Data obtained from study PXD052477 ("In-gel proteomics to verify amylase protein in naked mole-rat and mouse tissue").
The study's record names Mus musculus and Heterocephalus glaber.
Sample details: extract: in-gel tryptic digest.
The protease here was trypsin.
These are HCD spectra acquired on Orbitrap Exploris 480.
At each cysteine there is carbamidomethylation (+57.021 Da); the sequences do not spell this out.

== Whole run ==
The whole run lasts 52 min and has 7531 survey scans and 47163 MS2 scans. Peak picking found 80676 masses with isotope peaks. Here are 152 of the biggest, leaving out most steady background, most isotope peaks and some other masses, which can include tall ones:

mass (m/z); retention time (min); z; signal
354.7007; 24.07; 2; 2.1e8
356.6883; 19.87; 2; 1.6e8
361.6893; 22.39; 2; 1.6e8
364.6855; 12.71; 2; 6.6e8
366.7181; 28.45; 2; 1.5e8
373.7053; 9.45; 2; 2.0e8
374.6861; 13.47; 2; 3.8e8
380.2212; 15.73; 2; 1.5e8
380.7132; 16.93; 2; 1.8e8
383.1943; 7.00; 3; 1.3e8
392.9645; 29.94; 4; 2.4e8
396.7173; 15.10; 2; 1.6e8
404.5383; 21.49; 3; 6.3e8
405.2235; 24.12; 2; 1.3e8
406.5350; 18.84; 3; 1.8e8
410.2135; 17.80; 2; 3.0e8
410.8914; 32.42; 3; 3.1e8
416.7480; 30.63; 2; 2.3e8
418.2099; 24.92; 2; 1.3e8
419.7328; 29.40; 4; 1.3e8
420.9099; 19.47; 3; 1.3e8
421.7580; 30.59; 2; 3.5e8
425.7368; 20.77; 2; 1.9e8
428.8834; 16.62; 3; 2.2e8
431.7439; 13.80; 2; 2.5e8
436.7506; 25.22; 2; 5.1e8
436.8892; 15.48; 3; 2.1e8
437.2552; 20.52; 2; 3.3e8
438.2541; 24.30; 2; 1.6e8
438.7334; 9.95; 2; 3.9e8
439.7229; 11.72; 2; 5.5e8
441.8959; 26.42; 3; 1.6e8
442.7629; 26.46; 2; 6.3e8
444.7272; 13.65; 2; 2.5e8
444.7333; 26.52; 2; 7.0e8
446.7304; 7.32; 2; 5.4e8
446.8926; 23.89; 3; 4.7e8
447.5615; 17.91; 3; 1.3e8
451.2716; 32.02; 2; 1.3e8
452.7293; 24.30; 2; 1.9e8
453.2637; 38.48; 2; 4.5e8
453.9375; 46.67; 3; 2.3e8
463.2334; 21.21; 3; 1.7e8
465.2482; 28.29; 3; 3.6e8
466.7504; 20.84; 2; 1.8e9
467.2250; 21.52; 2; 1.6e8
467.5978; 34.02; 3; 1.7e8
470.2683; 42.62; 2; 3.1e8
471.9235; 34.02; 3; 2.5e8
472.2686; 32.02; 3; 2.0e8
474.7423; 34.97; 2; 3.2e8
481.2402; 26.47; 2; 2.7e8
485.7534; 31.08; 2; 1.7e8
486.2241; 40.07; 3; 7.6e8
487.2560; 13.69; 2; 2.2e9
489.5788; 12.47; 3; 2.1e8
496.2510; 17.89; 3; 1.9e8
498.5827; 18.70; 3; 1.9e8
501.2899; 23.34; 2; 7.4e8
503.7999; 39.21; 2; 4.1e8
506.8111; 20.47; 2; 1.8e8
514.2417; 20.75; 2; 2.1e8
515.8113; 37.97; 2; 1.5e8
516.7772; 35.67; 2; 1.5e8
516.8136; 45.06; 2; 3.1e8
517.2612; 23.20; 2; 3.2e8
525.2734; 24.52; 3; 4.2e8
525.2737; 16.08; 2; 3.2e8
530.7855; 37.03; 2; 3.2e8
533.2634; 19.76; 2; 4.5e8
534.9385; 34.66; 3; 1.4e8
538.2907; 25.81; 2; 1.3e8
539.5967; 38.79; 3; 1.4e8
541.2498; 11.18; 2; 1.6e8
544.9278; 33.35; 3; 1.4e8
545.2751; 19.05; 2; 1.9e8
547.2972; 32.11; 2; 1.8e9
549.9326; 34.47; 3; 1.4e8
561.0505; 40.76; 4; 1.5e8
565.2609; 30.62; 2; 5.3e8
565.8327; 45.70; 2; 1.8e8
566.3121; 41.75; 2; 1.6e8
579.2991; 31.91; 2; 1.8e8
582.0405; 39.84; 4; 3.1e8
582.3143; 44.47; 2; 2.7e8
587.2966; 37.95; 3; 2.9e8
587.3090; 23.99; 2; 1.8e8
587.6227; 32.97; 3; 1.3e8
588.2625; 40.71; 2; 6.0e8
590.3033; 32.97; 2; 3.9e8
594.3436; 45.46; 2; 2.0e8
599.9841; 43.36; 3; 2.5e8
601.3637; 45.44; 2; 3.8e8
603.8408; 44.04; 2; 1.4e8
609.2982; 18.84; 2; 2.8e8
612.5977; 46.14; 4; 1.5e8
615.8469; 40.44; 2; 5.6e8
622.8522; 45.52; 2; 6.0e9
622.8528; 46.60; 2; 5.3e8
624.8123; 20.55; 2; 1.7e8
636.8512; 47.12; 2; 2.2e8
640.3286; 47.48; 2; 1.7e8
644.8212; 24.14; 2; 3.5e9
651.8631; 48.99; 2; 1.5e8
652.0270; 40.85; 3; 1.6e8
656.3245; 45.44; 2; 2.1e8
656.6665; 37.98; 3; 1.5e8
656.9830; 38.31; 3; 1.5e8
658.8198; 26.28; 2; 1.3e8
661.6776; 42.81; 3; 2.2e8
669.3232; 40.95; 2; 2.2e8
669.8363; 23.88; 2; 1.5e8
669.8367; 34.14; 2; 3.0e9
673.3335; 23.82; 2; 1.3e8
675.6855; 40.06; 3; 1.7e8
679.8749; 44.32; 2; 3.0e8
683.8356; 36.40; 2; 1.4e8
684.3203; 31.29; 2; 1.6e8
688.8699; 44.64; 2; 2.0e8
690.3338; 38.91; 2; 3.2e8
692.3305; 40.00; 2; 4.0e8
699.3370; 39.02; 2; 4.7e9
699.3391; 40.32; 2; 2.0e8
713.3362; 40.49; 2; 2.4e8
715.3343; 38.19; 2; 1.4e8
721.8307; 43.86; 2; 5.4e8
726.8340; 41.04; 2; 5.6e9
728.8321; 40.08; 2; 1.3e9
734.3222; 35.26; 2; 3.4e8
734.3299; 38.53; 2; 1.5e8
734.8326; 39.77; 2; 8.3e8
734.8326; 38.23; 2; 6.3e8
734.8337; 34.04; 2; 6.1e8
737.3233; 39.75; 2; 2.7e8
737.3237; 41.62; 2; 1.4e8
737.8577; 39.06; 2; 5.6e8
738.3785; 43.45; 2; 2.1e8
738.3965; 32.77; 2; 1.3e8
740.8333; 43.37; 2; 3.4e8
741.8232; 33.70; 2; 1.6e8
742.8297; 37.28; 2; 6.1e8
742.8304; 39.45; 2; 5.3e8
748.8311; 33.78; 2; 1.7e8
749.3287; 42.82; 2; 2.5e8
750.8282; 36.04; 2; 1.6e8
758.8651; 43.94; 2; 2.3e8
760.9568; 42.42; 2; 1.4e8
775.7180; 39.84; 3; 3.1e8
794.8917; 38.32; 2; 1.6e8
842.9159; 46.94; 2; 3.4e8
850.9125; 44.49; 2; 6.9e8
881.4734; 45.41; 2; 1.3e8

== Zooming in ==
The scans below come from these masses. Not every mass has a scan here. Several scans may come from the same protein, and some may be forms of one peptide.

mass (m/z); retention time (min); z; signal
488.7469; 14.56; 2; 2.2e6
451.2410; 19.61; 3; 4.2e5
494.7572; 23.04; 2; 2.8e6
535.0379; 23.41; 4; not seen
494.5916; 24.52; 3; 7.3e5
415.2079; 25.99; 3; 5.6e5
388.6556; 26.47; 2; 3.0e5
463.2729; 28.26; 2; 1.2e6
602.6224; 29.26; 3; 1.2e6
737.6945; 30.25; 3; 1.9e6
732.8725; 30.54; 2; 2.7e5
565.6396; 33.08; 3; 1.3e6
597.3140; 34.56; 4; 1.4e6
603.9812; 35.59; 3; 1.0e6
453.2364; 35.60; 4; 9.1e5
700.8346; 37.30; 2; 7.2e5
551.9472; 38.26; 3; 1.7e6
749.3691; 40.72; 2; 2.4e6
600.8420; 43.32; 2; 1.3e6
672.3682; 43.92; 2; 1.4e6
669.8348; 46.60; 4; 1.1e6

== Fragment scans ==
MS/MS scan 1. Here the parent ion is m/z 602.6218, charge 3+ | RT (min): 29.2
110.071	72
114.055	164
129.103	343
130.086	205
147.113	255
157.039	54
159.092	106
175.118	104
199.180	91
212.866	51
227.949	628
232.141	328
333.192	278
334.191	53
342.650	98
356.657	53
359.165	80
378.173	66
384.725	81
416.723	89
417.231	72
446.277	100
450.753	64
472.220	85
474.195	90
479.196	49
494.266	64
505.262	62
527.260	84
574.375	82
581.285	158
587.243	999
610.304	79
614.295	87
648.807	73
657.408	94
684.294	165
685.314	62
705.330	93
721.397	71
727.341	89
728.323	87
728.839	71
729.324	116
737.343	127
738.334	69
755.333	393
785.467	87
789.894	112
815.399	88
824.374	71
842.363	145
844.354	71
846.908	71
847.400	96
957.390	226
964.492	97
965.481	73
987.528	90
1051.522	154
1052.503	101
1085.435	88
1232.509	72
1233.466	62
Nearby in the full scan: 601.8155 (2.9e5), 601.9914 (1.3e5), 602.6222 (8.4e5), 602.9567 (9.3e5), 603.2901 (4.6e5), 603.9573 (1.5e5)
Peptide call: (+42.01)-ADSRDPASDQM(+15.99)KLWK
Certainty: 0.99
From: Catalase (CAT, A0A0P6IZ76, Heterocephalus glaber)
Peak identities:
b1: 114.055
y1-18: 129.103
y1-17: 130.086
y1: 147.113
Imm-W: 159.092
y2: 333.192
b6(2+): 342.650
internal DSR: 359.165
b7(2+): 378.173
y6-17(2+): 416.723
y3: 446.277
b4: 472.220
internal DSRD: 474.195
b9(2+): 479.196
y4: 574.375
parent-64(3+): 581.285
b5: 587.243
y10(2+): 610.304
y5-64: 657.408
b6: 684.294
y5: 721.397
a7: 727.341
b13-18(2+): 728.323
b13(2+): 737.343
b7: 755.333
y6-64: 785.467
b8: 842.363
y14(2+): 846.908
b9: 957.390
y7: 964.492
y8-64: 987.528
y8: 1051.522
b10: 1085.435

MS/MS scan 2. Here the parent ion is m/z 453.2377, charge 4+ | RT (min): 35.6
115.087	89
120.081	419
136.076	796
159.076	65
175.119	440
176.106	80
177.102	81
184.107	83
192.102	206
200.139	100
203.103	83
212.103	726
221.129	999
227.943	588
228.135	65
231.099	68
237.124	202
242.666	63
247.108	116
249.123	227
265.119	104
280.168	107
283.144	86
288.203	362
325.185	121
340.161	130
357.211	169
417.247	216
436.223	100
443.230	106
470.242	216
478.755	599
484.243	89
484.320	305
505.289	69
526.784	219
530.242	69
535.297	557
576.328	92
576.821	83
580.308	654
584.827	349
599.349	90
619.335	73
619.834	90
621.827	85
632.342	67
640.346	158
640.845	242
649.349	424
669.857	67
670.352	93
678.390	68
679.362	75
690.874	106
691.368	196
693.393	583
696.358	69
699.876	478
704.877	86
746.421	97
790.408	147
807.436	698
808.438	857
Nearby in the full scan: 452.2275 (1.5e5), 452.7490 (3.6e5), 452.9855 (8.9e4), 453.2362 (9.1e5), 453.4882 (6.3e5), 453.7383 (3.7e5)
Peptide call: TFYTEVLNEPERRR
Certainty: 0.99
From: Catalase (CAT, A0A0P6IZ76, Heterocephalus glaber)
Peak identities:
Imm-F: 120.081
Imm-Y: 136.076
y1: 175.119
internal LN-28: 200.139
internal TE-28: 203.103
a2: 221.129
internal LN: 228.135
internal TE: 231.099
internal YT-28: 237.124
internal YT-18: 247.108
b2: 249.123
internal YT: 265.119
y5(2+): 357.211
y7-17(2+): 470.242
y7(2+): 478.755
y8-17(2+): 526.784
y8(2+): 535.297
y9(2+): 584.827
y10-18(2+): 640.346
y10-17(2+): 640.845
y10(2+): 649.349
y11-18(2+): 690.874
y11-17(2+): 691.368
y11(2+): 699.876

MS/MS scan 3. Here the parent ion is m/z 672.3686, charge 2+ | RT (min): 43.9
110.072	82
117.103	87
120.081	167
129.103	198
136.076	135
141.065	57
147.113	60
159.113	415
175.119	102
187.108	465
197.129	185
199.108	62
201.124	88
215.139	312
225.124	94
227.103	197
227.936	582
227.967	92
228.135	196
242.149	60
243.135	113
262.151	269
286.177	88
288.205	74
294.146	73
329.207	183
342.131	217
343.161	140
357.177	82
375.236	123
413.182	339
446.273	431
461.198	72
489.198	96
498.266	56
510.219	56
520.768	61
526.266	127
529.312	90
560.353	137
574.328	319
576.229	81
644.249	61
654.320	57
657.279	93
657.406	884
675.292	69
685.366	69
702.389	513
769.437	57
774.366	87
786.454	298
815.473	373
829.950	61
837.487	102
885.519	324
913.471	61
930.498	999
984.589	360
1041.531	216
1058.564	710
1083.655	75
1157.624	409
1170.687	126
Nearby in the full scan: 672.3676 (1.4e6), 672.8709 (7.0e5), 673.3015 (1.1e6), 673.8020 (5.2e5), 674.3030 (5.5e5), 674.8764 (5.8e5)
Peptide call: SVVQDLQQAISR
Certainty: 0.99
From: Elongation factor 1-delta (GW7_21489, G5AWF3, Heterocephalus glaber)
Peak identities:
a2: 159.113
y1: 175.119
b2: 187.108
internal IS: 201.124
internal VQ: 228.135
internal LQ: 242.149
y2: 262.151
b3: 286.177
internal VQD: 343.161
y3: 375.236
y4: 446.273
y5: 574.328
y6-17: 685.366
y6: 702.389
y7: 815.473
y8-17: 913.471
y8: 930.498
y9-17: 1041.531
y9: 1058.564
y10: 1157.624
Looks chimeric with: ELNPEDFSVVVEPGVTRK (3+, m/z 672.35): y1 147.113, b2 243.135, b3 357.177, y5 560.353, y6 657.406, y8 885.519, y9 984.589, y10 1083.655, y11 1170.687

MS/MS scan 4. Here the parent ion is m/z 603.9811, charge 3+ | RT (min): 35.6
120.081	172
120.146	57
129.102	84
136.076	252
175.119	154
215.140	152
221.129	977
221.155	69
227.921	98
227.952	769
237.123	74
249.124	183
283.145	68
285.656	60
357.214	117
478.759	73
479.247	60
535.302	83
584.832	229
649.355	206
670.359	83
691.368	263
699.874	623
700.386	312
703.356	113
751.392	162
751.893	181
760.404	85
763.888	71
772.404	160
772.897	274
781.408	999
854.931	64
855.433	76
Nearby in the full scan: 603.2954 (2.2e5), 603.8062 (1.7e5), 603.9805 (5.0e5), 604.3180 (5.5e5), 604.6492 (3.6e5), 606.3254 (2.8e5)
Same neutral mass as scan 2, at another charge and at about the same time. Shared peaks include scan 2's b2, y1, y5(2+), y7(2+), y8(2+), y9(2+), y10(2+) and y11(2+).
Peptide call: TFYTEVLNEPERRR
Certainty: 0.99
From: Catalase (CAT, A0A0P6IZ76, Heterocephalus glaber)
Peak identities:
Imm-F: 120.081
Imm-Y: 136.076
y1: 175.119
a2: 221.129
b2: 249.124
y5(2+): 357.214
y7(2+): 478.759
y8(2+): 535.302
y9(2+): 584.832
y10(2+): 649.355
y11-17(2+): 691.368
y11(2+): 699.874
y12-18(2+): 772.404
y12-17(2+): 772.897
y12(2+): 781.408
y13(2+): 854.931
y13(2+) M+1: 855.433

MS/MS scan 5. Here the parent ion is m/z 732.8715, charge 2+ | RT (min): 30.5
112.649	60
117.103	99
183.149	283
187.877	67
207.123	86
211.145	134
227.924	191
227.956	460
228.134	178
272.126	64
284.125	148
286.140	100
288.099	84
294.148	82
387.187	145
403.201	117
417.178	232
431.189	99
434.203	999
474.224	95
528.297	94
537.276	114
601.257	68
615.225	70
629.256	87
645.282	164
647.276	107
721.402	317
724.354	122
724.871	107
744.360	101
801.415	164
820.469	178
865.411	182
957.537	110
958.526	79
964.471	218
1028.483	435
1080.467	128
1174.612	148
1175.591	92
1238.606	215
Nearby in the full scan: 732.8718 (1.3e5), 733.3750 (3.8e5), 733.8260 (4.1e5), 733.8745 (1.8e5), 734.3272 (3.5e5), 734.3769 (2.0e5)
Peptide call: (-17.03)-QANNPHVALYQAR
Certainty: 0.90
From: Hypoxia up-regulated protein 1 (HYOU1, A0A0P6K1C1, Heterocephalus glaber)
Peak identities:
y4: 537.276
b6: 645.282
y6: 721.402
parent-17(2+): 724.354
y7: 820.469
y8: 957.537

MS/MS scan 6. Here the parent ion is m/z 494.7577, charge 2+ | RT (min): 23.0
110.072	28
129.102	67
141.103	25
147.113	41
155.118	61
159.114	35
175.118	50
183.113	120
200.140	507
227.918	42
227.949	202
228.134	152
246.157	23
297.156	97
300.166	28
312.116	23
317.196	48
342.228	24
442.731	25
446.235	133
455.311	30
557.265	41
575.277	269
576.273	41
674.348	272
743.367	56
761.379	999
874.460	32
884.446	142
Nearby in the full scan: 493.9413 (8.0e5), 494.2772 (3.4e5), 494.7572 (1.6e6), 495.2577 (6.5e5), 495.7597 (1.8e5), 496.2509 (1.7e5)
Peptide call: NLSVEEAAR
Certainty: 0.99
From: Catalase (CAT, A0A0P6IZ76, Heterocephalus glaber)
Peak identities:
y1: 175.118
a2: 200.140
b2: 228.134
y2: 246.157
b3-18: 297.156
y3-17: 300.166
y3: 317.196
y4: 446.235
y5-18: 557.265
y5: 575.277
y6: 674.348
b7: 743.367
y7: 761.379
y8: 874.460

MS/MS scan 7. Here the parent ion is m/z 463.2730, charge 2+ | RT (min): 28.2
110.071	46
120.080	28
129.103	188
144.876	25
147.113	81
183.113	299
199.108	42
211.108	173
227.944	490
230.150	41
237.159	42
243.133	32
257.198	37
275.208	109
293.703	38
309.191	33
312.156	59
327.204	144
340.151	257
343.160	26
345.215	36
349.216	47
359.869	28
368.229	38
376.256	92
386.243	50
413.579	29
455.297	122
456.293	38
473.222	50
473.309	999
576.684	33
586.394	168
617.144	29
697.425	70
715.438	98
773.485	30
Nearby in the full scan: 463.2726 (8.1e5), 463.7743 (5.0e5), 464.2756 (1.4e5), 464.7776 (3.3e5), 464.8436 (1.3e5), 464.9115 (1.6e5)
Peptide call: (-17.03)-QVELPTKK
Certainty: 0.99
From: Elongation factor 1-delta (GW7_21489, G5AWF3, Heterocephalus glaber)
Peak identities:
y1-18: 129.103
y1: 147.113
a2: 183.113
internal PT: 199.108
b2: 211.108
internal TK: 230.150
y4(2+): 237.159
internal EL: 243.133
y2-18: 257.198
y2: 275.208
y5(2+): 293.703
internal PTK-18: 309.191
a3: 312.156
internal PTK: 327.204
b3: 340.151
y6-18(2+): 349.216
y3: 376.256
y4-18: 455.297
y4: 473.309
y5: 586.394
y6-18: 697.425
y6: 715.438

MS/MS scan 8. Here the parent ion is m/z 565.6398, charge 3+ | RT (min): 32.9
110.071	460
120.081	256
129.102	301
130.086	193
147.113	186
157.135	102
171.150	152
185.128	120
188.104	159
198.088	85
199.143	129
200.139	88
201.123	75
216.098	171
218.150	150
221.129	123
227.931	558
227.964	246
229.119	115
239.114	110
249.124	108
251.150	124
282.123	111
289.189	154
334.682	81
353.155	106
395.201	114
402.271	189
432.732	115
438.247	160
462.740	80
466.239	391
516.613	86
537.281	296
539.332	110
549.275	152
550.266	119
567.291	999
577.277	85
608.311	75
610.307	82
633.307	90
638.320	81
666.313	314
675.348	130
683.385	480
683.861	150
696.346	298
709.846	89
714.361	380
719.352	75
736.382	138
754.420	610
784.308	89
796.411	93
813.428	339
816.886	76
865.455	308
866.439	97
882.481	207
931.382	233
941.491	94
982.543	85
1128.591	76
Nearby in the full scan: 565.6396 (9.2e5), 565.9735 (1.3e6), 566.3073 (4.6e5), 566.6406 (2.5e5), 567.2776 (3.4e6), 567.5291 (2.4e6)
Peptide call: NTIHTFVQAGSHLAAK
Certainty: 0.99
From: Catalase (CAT, A0A0P6IZ76, Heterocephalus glaber)
Peak identities:
Imm-H: 110.071
Imm-F: 120.081
y1-18: 129.102
y1-17: 130.086
y1: 147.113
internal LA-28: 157.135
internal LA: 185.128
a2: 188.104
b2-18: 198.088
y2-18: 200.139
y2-17: 201.123
b2: 216.098
y2: 218.150
internal TF-28: 221.129
internal HT: 239.114
internal TF: 249.124
internal IH: 251.150
internal GSH: 282.123
y3: 289.189
internal AGSH: 353.155
internal GSHL: 395.201
y4: 402.271
a4: 438.247
b8-17(2+): 462.740
b4: 466.239
y5: 539.332
b5-18: 549.275
b5-17: 550.266
b5: 567.291
b12-18(2+): 638.320
y13-17(2+): 675.348
y7: 683.385
y13(2+): 683.861
b6-18: 696.346
b6: 714.361
y8: 754.420
b7-17: 796.411
b7: 813.428
y9-17: 865.455
y9: 882.481
b8: 941.491

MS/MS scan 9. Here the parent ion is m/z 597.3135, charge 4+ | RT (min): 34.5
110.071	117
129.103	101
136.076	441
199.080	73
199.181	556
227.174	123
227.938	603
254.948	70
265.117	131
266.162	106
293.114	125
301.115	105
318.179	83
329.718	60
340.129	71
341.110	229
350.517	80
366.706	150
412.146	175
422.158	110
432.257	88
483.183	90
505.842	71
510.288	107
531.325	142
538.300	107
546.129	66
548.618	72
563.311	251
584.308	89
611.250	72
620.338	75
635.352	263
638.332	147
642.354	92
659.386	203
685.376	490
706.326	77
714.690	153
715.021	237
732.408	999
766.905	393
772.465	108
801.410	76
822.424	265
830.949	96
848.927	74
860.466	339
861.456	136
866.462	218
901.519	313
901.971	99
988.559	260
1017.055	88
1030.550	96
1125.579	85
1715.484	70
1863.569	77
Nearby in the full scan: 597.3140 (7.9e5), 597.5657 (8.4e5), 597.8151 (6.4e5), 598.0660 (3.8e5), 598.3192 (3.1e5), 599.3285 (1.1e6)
Peptide call: LIQNDAAQYPFHKQPPTYVR
Certainty: 0.99
From: Lipase maturation factor (LMF2, A0A0P6JDX5, Heterocephalus glaber)
Peak identities:
Imm-H: 110.071
Imm-Y: 136.076
a2: 199.181
b2: 227.174
internal TY: 265.117
internal HK: 266.162
internal NDA: 301.115
y5(2+): 318.179
y6(2+): 366.706
y4: 538.300
y9(2+): 563.311
b5: 584.308
y5: 635.352
y11(2+): 685.376
y6: 732.408
y12(2+): 766.905
y13-17(2+): 822.424
y13(2+): 830.949
y7: 860.466
y14(2+): 866.462
y15(2+): 901.971
y8: 988.559
Looks chimeric with: YEELQVTVGR (2+, m/z 597.31): b2 293.114, b3 422.158, y4 432.257, y5 531.325, y6 659.386, y7 772.465, y9 1030.550

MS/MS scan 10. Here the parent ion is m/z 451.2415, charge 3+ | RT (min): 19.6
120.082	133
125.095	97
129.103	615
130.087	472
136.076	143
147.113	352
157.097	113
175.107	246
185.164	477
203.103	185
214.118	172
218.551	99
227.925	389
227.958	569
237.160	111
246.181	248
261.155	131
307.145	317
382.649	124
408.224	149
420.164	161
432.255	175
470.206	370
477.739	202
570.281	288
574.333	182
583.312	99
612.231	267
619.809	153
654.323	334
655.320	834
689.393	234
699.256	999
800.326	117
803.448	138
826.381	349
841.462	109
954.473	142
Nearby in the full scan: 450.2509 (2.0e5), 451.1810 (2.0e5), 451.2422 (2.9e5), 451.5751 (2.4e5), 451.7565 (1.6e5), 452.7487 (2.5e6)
Peptide call: LVNAKGEAVYCK
Certainty: 0.99
From: Catalase (CAT, A0A0P6IZ76, Heterocephalus glaber)
Peak identities:
y1-18: 129.103
y1-17: 130.087
Imm-Y: 136.076
y1: 147.113
a2: 185.164
y2: 307.145
y3: 470.206
y8(2+): 477.739
y10(2+): 570.281
y11(2+): 619.809
y7: 826.381
y8: 954.473

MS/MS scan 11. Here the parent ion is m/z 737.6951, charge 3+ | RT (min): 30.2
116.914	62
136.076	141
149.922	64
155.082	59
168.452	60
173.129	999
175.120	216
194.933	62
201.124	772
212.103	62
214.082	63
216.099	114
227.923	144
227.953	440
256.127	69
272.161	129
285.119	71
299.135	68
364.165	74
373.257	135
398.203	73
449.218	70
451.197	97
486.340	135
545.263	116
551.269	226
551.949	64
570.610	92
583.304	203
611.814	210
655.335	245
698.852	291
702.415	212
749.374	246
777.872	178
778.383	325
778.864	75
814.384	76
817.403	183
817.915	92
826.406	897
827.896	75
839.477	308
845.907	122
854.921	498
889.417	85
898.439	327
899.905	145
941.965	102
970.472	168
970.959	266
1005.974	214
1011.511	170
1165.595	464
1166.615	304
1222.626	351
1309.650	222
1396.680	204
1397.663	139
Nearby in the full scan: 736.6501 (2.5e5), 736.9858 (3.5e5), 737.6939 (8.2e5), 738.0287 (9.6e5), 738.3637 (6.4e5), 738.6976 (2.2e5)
Peptide call: SLAGSSGPGTSSGPGGDHSELVVR
Certainty: 0.99
From: Elongation factor 1-delta (GW7_21489, G5AWF3, Heterocephalus glaber)
Peak identities:
internal GP: 155.082
a2: 173.129
y1: 175.120
b2: 201.124
internal GPG: 212.103
internal AGS: 216.099
b3: 272.161
internal SGPG: 299.135
y3: 373.257
b5-18: 398.203
y4: 486.340
y11(2+): 583.304
y12(2+): 611.814
y13(2+): 655.335
y14(2+): 698.852
y6: 702.415
y15(2+): 749.374
y16(2+): 777.872
y17-18(2+): 817.403
y17(2+): 826.406
y7: 839.477
y18-18(2+): 845.907
y18(2+): 854.921
y19-18(2+): 889.417
y19(2+): 898.439
y20(2+): 941.965
y21(2+): 970.472
y22(2+): 1005.974
y9: 1011.511
y11: 1165.595
y12: 1222.626
y13: 1309.650
y14: 1396.680

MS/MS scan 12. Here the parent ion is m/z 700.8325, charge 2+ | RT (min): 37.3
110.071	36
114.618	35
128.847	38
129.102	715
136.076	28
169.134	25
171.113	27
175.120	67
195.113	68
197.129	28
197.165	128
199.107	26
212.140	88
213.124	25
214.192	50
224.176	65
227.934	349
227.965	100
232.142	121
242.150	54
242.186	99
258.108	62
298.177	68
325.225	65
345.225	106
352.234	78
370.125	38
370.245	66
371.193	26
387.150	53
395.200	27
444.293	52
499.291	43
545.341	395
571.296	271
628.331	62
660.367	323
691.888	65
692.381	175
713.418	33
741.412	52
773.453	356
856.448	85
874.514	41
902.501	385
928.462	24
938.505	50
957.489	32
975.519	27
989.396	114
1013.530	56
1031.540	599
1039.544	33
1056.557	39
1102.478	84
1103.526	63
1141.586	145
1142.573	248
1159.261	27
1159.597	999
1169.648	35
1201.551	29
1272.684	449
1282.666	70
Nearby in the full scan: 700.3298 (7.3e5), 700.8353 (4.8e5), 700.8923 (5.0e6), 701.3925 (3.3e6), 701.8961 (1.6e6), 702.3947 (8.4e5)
Peptide call: no peptide assigned
A peptide near this m/z would explain some peaks: KIQEELDTVIGR (2+, m/z 700.89): y1 175.120, y2 232.142, b2 242.186, y3 345.225, b3 370.245, y4 444.293, b4 499.291, y5 545.341, b5 628.331, y6 660.367, b6 741.412, y7 773.453, b8 957.489, y9 1031.540, b9 1056.557, y10 1159.597, b10 1169.648, y11 1272.684

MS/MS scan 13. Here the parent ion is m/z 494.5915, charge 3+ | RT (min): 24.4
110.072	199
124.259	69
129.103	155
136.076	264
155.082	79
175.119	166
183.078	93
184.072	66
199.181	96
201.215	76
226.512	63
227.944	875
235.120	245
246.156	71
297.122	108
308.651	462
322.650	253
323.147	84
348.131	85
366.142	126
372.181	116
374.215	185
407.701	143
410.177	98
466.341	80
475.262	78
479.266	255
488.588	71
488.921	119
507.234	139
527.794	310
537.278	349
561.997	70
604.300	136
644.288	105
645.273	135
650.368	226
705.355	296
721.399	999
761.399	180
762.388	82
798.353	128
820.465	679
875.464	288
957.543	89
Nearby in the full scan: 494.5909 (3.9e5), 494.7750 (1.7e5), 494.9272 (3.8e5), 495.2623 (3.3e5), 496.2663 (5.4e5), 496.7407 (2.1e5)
Compared with scan 5, the neutral mass is about 17.02 Da heavier. Shared peaks include scan 5's y4, y6 and y7.
Peptide call: QANNPHVALYQAR
Certainty: 0.99
From: Hypoxia up-regulated protein 1 (HYOU1, A0A0P6K1C1, Heterocephalus glaber)
Peak identities:
Imm-H: 110.072
Imm-Y: 136.076
y1: 175.119
b2-17: 183.078
internal PH: 235.120
y2: 246.156
b3-17: 297.122
b6-18(2+): 322.650
b7-18(2+): 372.181
y3: 374.215
b8-18(2+): 407.701
b4-18: 410.177
y8(2+): 479.266
parent-18(3+): 488.588
parent-17(3+): 488.921
b5-18: 507.234
y9(2+): 527.794
y4: 537.278
b6-18: 644.288
b6-17: 645.273
y5: 650.368
y6: 721.399
y7: 820.465

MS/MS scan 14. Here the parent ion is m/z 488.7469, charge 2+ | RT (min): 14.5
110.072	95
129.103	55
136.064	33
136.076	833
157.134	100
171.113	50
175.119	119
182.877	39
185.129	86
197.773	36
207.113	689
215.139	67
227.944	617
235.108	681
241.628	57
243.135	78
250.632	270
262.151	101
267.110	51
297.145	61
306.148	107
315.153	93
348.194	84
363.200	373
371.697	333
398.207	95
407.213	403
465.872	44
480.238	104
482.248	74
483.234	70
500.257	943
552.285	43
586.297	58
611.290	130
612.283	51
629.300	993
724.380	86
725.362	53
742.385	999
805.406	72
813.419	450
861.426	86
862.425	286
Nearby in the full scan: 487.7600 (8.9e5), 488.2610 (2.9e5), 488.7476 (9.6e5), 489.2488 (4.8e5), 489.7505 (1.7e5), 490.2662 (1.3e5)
Peptide call: YALEHTSR
Certainty: 0.99
From: Catalase (CAT, A0A0P6IZ76, Heterocephalus glaber)
Peak identities:
Imm-H: 110.072
Imm-Y: 136.076
internal AL-28: 157.134
y1: 175.119
internal AL: 185.129
a2: 207.113
internal LE-28: 215.139
b2: 235.108
y4-18(2+): 241.628
internal LE: 243.135
y4(2+): 250.632
y2: 262.151
internal EH: 267.110
y5-18(2+): 306.148
y5(2+): 315.153
b3: 348.194
y3: 363.200
y6(2+): 371.697
y7-18(2+): 398.207
y7(2+): 407.213
parent-17(2+): 480.238
y4-18: 482.248
y4-17: 483.234
y4: 500.257
y5-18: 611.290
y5-17: 612.283
y5: 629.300
y6-18: 724.380
y6-17: 725.362
y6: 742.385
y7: 813.419

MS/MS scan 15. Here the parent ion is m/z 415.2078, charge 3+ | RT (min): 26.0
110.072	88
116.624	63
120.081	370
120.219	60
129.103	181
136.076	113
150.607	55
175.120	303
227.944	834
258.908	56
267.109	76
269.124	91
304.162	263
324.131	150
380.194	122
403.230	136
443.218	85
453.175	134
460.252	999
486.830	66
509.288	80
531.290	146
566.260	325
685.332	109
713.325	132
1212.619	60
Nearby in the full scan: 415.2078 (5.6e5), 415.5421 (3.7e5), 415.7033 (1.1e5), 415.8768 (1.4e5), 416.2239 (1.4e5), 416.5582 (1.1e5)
Peptide call: IEHADFAGVER
Certainty: 0.99
From: T-complex protein 1 subunit beta (Cct2, P80314, Mus musculus)
Peak identities:
Imm-H: 110.072
Imm-F: 120.081
y1: 175.120
internal EH: 267.109
y2: 304.162
internal HAD: 324.131
b3: 380.194
y3: 403.230
internal EHAD: 453.175
y4: 460.252
y5: 531.290
b5: 566.260
a6: 685.332
b6: 713.325

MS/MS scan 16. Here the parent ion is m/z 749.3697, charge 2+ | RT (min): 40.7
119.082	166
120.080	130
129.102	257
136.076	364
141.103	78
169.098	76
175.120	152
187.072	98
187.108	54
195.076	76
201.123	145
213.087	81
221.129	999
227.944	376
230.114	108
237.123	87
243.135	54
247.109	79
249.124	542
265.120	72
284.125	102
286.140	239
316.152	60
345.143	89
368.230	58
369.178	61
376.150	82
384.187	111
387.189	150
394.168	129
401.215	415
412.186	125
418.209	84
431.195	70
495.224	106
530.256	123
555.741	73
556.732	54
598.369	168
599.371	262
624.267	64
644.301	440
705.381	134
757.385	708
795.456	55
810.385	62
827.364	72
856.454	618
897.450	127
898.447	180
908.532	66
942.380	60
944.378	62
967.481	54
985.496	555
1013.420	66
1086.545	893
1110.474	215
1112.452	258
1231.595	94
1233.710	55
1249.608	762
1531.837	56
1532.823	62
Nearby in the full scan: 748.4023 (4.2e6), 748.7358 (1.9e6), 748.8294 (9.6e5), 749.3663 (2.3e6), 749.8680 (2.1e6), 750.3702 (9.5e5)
Peptide call: TFYTEVLNEPER
Certainty: 0.99
From: Catalase (CAT, A0A0P6IZ76, Heterocephalus glaber)
Peak identities:
Imm-F: 120.080
Imm-Y: 136.076
y1: 175.120
a2: 221.129
internal YT-28: 237.123
internal YT-18: 247.109
b2: 249.124
internal YT: 265.120
y3: 401.215
b3: 412.186
b4-18: 495.224
y4: 530.256
b5-18: 624.267
y5: 644.301
y6: 757.385
y7: 856.454
y8-18: 967.481
y8: 985.496
y9: 1086.545
y10-18: 1231.595
y10: 1249.608

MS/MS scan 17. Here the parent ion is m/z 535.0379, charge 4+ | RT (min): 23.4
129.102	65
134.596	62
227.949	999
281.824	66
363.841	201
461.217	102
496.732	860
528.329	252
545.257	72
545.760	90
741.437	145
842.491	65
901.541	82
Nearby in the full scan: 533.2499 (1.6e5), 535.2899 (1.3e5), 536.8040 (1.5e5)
Peptide call: RDPSAHDAAAPPPLAAAPAGRK
Certainty: 0.60
From: Cordon-bleu protein-like 1 isoform X1 (Cobll1, A0AAX6TLR8, Heterocephalus glaber), if the peptide is right
Peak identities:
y1-18: 129.102
b11(3+): 363.841
b9(2+): 461.217
b10(2+): 496.732
y5: 528.329
b11(2+): 545.257
b11(2+) M+1: 545.760
y8: 741.437

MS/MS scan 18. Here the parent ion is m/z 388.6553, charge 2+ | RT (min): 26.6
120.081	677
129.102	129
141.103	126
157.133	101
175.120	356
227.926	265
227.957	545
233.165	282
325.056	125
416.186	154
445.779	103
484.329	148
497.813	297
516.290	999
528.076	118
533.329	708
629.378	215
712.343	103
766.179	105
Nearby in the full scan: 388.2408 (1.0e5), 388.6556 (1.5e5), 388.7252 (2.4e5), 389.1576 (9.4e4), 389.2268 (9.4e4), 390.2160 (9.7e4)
Peptide call: none found

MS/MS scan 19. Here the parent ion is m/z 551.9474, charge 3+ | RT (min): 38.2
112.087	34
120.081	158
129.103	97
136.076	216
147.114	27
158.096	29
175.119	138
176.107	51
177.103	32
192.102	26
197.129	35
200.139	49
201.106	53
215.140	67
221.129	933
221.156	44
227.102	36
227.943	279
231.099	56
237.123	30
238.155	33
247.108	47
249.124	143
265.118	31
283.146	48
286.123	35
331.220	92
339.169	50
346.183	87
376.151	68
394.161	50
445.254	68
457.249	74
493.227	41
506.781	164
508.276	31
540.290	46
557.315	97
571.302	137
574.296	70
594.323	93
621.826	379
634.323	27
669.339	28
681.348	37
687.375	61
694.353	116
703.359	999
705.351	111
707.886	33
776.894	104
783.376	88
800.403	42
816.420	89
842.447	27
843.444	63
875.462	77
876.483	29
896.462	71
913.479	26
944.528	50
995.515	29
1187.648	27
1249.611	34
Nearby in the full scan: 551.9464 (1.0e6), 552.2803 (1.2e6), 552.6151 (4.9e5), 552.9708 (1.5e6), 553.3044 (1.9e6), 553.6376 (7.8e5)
Compared with scan 16, this peptide measures about 156.10 Da heavier. The peaks in common include scan 16's b2 and y1. Shifted by that mass: that scan's y3 to 557.315 (y4 here), y5 to 800.403 (y6 here), y6 to 913.479 (y7 here).
Peptide call: TFYTEVLNEPERR
Certainty: 0.99
From: Catalase (CAT, A0A0P6IZ76, Heterocephalus glaber)
Peak identities:
Imm-R-17: 112.087
Imm-F: 120.081
Imm-Y: 136.076
y1: 175.119
a2: 221.129
internal EP: 227.102
internal TE: 231.099
internal YT-28: 237.123
internal YT-18: 247.108
b2: 249.124
internal YT: 265.118
y2: 331.220
internal YTE-18: 376.151
internal YTE: 394.161
y7(2+): 457.249
internal YTEV: 493.227
y8(2+): 506.781
y4-17: 540.290
y4: 557.315
y9(2+): 571.302
y10(2+): 621.826
y5-17: 669.339
y11-18(2+): 694.353
y11(2+): 703.359
y12(2+): 776.894
y6-17: 783.376
y6: 800.403
y7-17: 896.462
y7: 913.479

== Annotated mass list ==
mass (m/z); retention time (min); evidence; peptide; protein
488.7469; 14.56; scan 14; YALEHTSR; CAT
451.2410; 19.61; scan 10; LVNAKGEAVYCK; CAT
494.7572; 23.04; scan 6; NLSVEEAAR; CAT
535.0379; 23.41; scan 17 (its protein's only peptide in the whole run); RDPSAHDAAAPPPLAAAPAGRK (uncertain); Cobll1, if the peptide is right (rests on one peptide)
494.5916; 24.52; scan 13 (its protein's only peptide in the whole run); QANNPHVALYQAR; HYOU1 (rests on one peptide)
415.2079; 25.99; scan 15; IEHADFAGVER; Cct2
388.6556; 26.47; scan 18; unlabelled; -
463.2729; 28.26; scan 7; (-17.03)-QVELPTKK; Elongation factor 1-delta (G5AWF3)
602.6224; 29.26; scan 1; (+42.01)-ADSRDPASDQM(+15.99)KLWK; CAT
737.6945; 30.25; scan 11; SLAGSSGPGTSSGPGGDHSELVVR; Elongation factor 1-delta (G5AWF3)
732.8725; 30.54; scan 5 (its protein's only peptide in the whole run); (-17.03)-QANNPHVALYQAR; HYOU1 (rests on one peptide)
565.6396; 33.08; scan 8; NTIHTFVQAGSHLAAK; CAT
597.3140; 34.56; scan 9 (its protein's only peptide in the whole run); LIQNDAAQYPFHKQPPTYVR; LMF2 (rests on one peptide)
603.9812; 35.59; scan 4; TFYTEVLNEPERRR; CAT
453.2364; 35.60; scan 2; TFYTEVLNEPERRR; CAT
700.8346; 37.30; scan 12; unlabelled; -
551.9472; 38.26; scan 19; TFYTEVLNEPERR; CAT
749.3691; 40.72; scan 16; TFYTEVLNEPER; CAT
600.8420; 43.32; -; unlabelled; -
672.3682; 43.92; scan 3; SVVQDLQQAISR; Elongation factor 1-delta (G5AWF3)
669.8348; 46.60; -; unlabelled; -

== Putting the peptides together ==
- Scans 1, 2, 4, 6, 8, 10, 14, 16 and 19: 8 peptides of Catalase (CAT, A0A0P6IZ76, Heterocephalus glaber). These scans cover residues 2-16, 222-233, 244-252, 417-424, 445-458 and 507-522 of its 527 residues.
- Scans 3, 7 and 11: 3 peptides of Elongation factor 1-delta (GW7_21489, G5AWF3, Heterocephalus glaber). These scans cover residues 427-450, 463-474 and 504-511 of its 647 residues.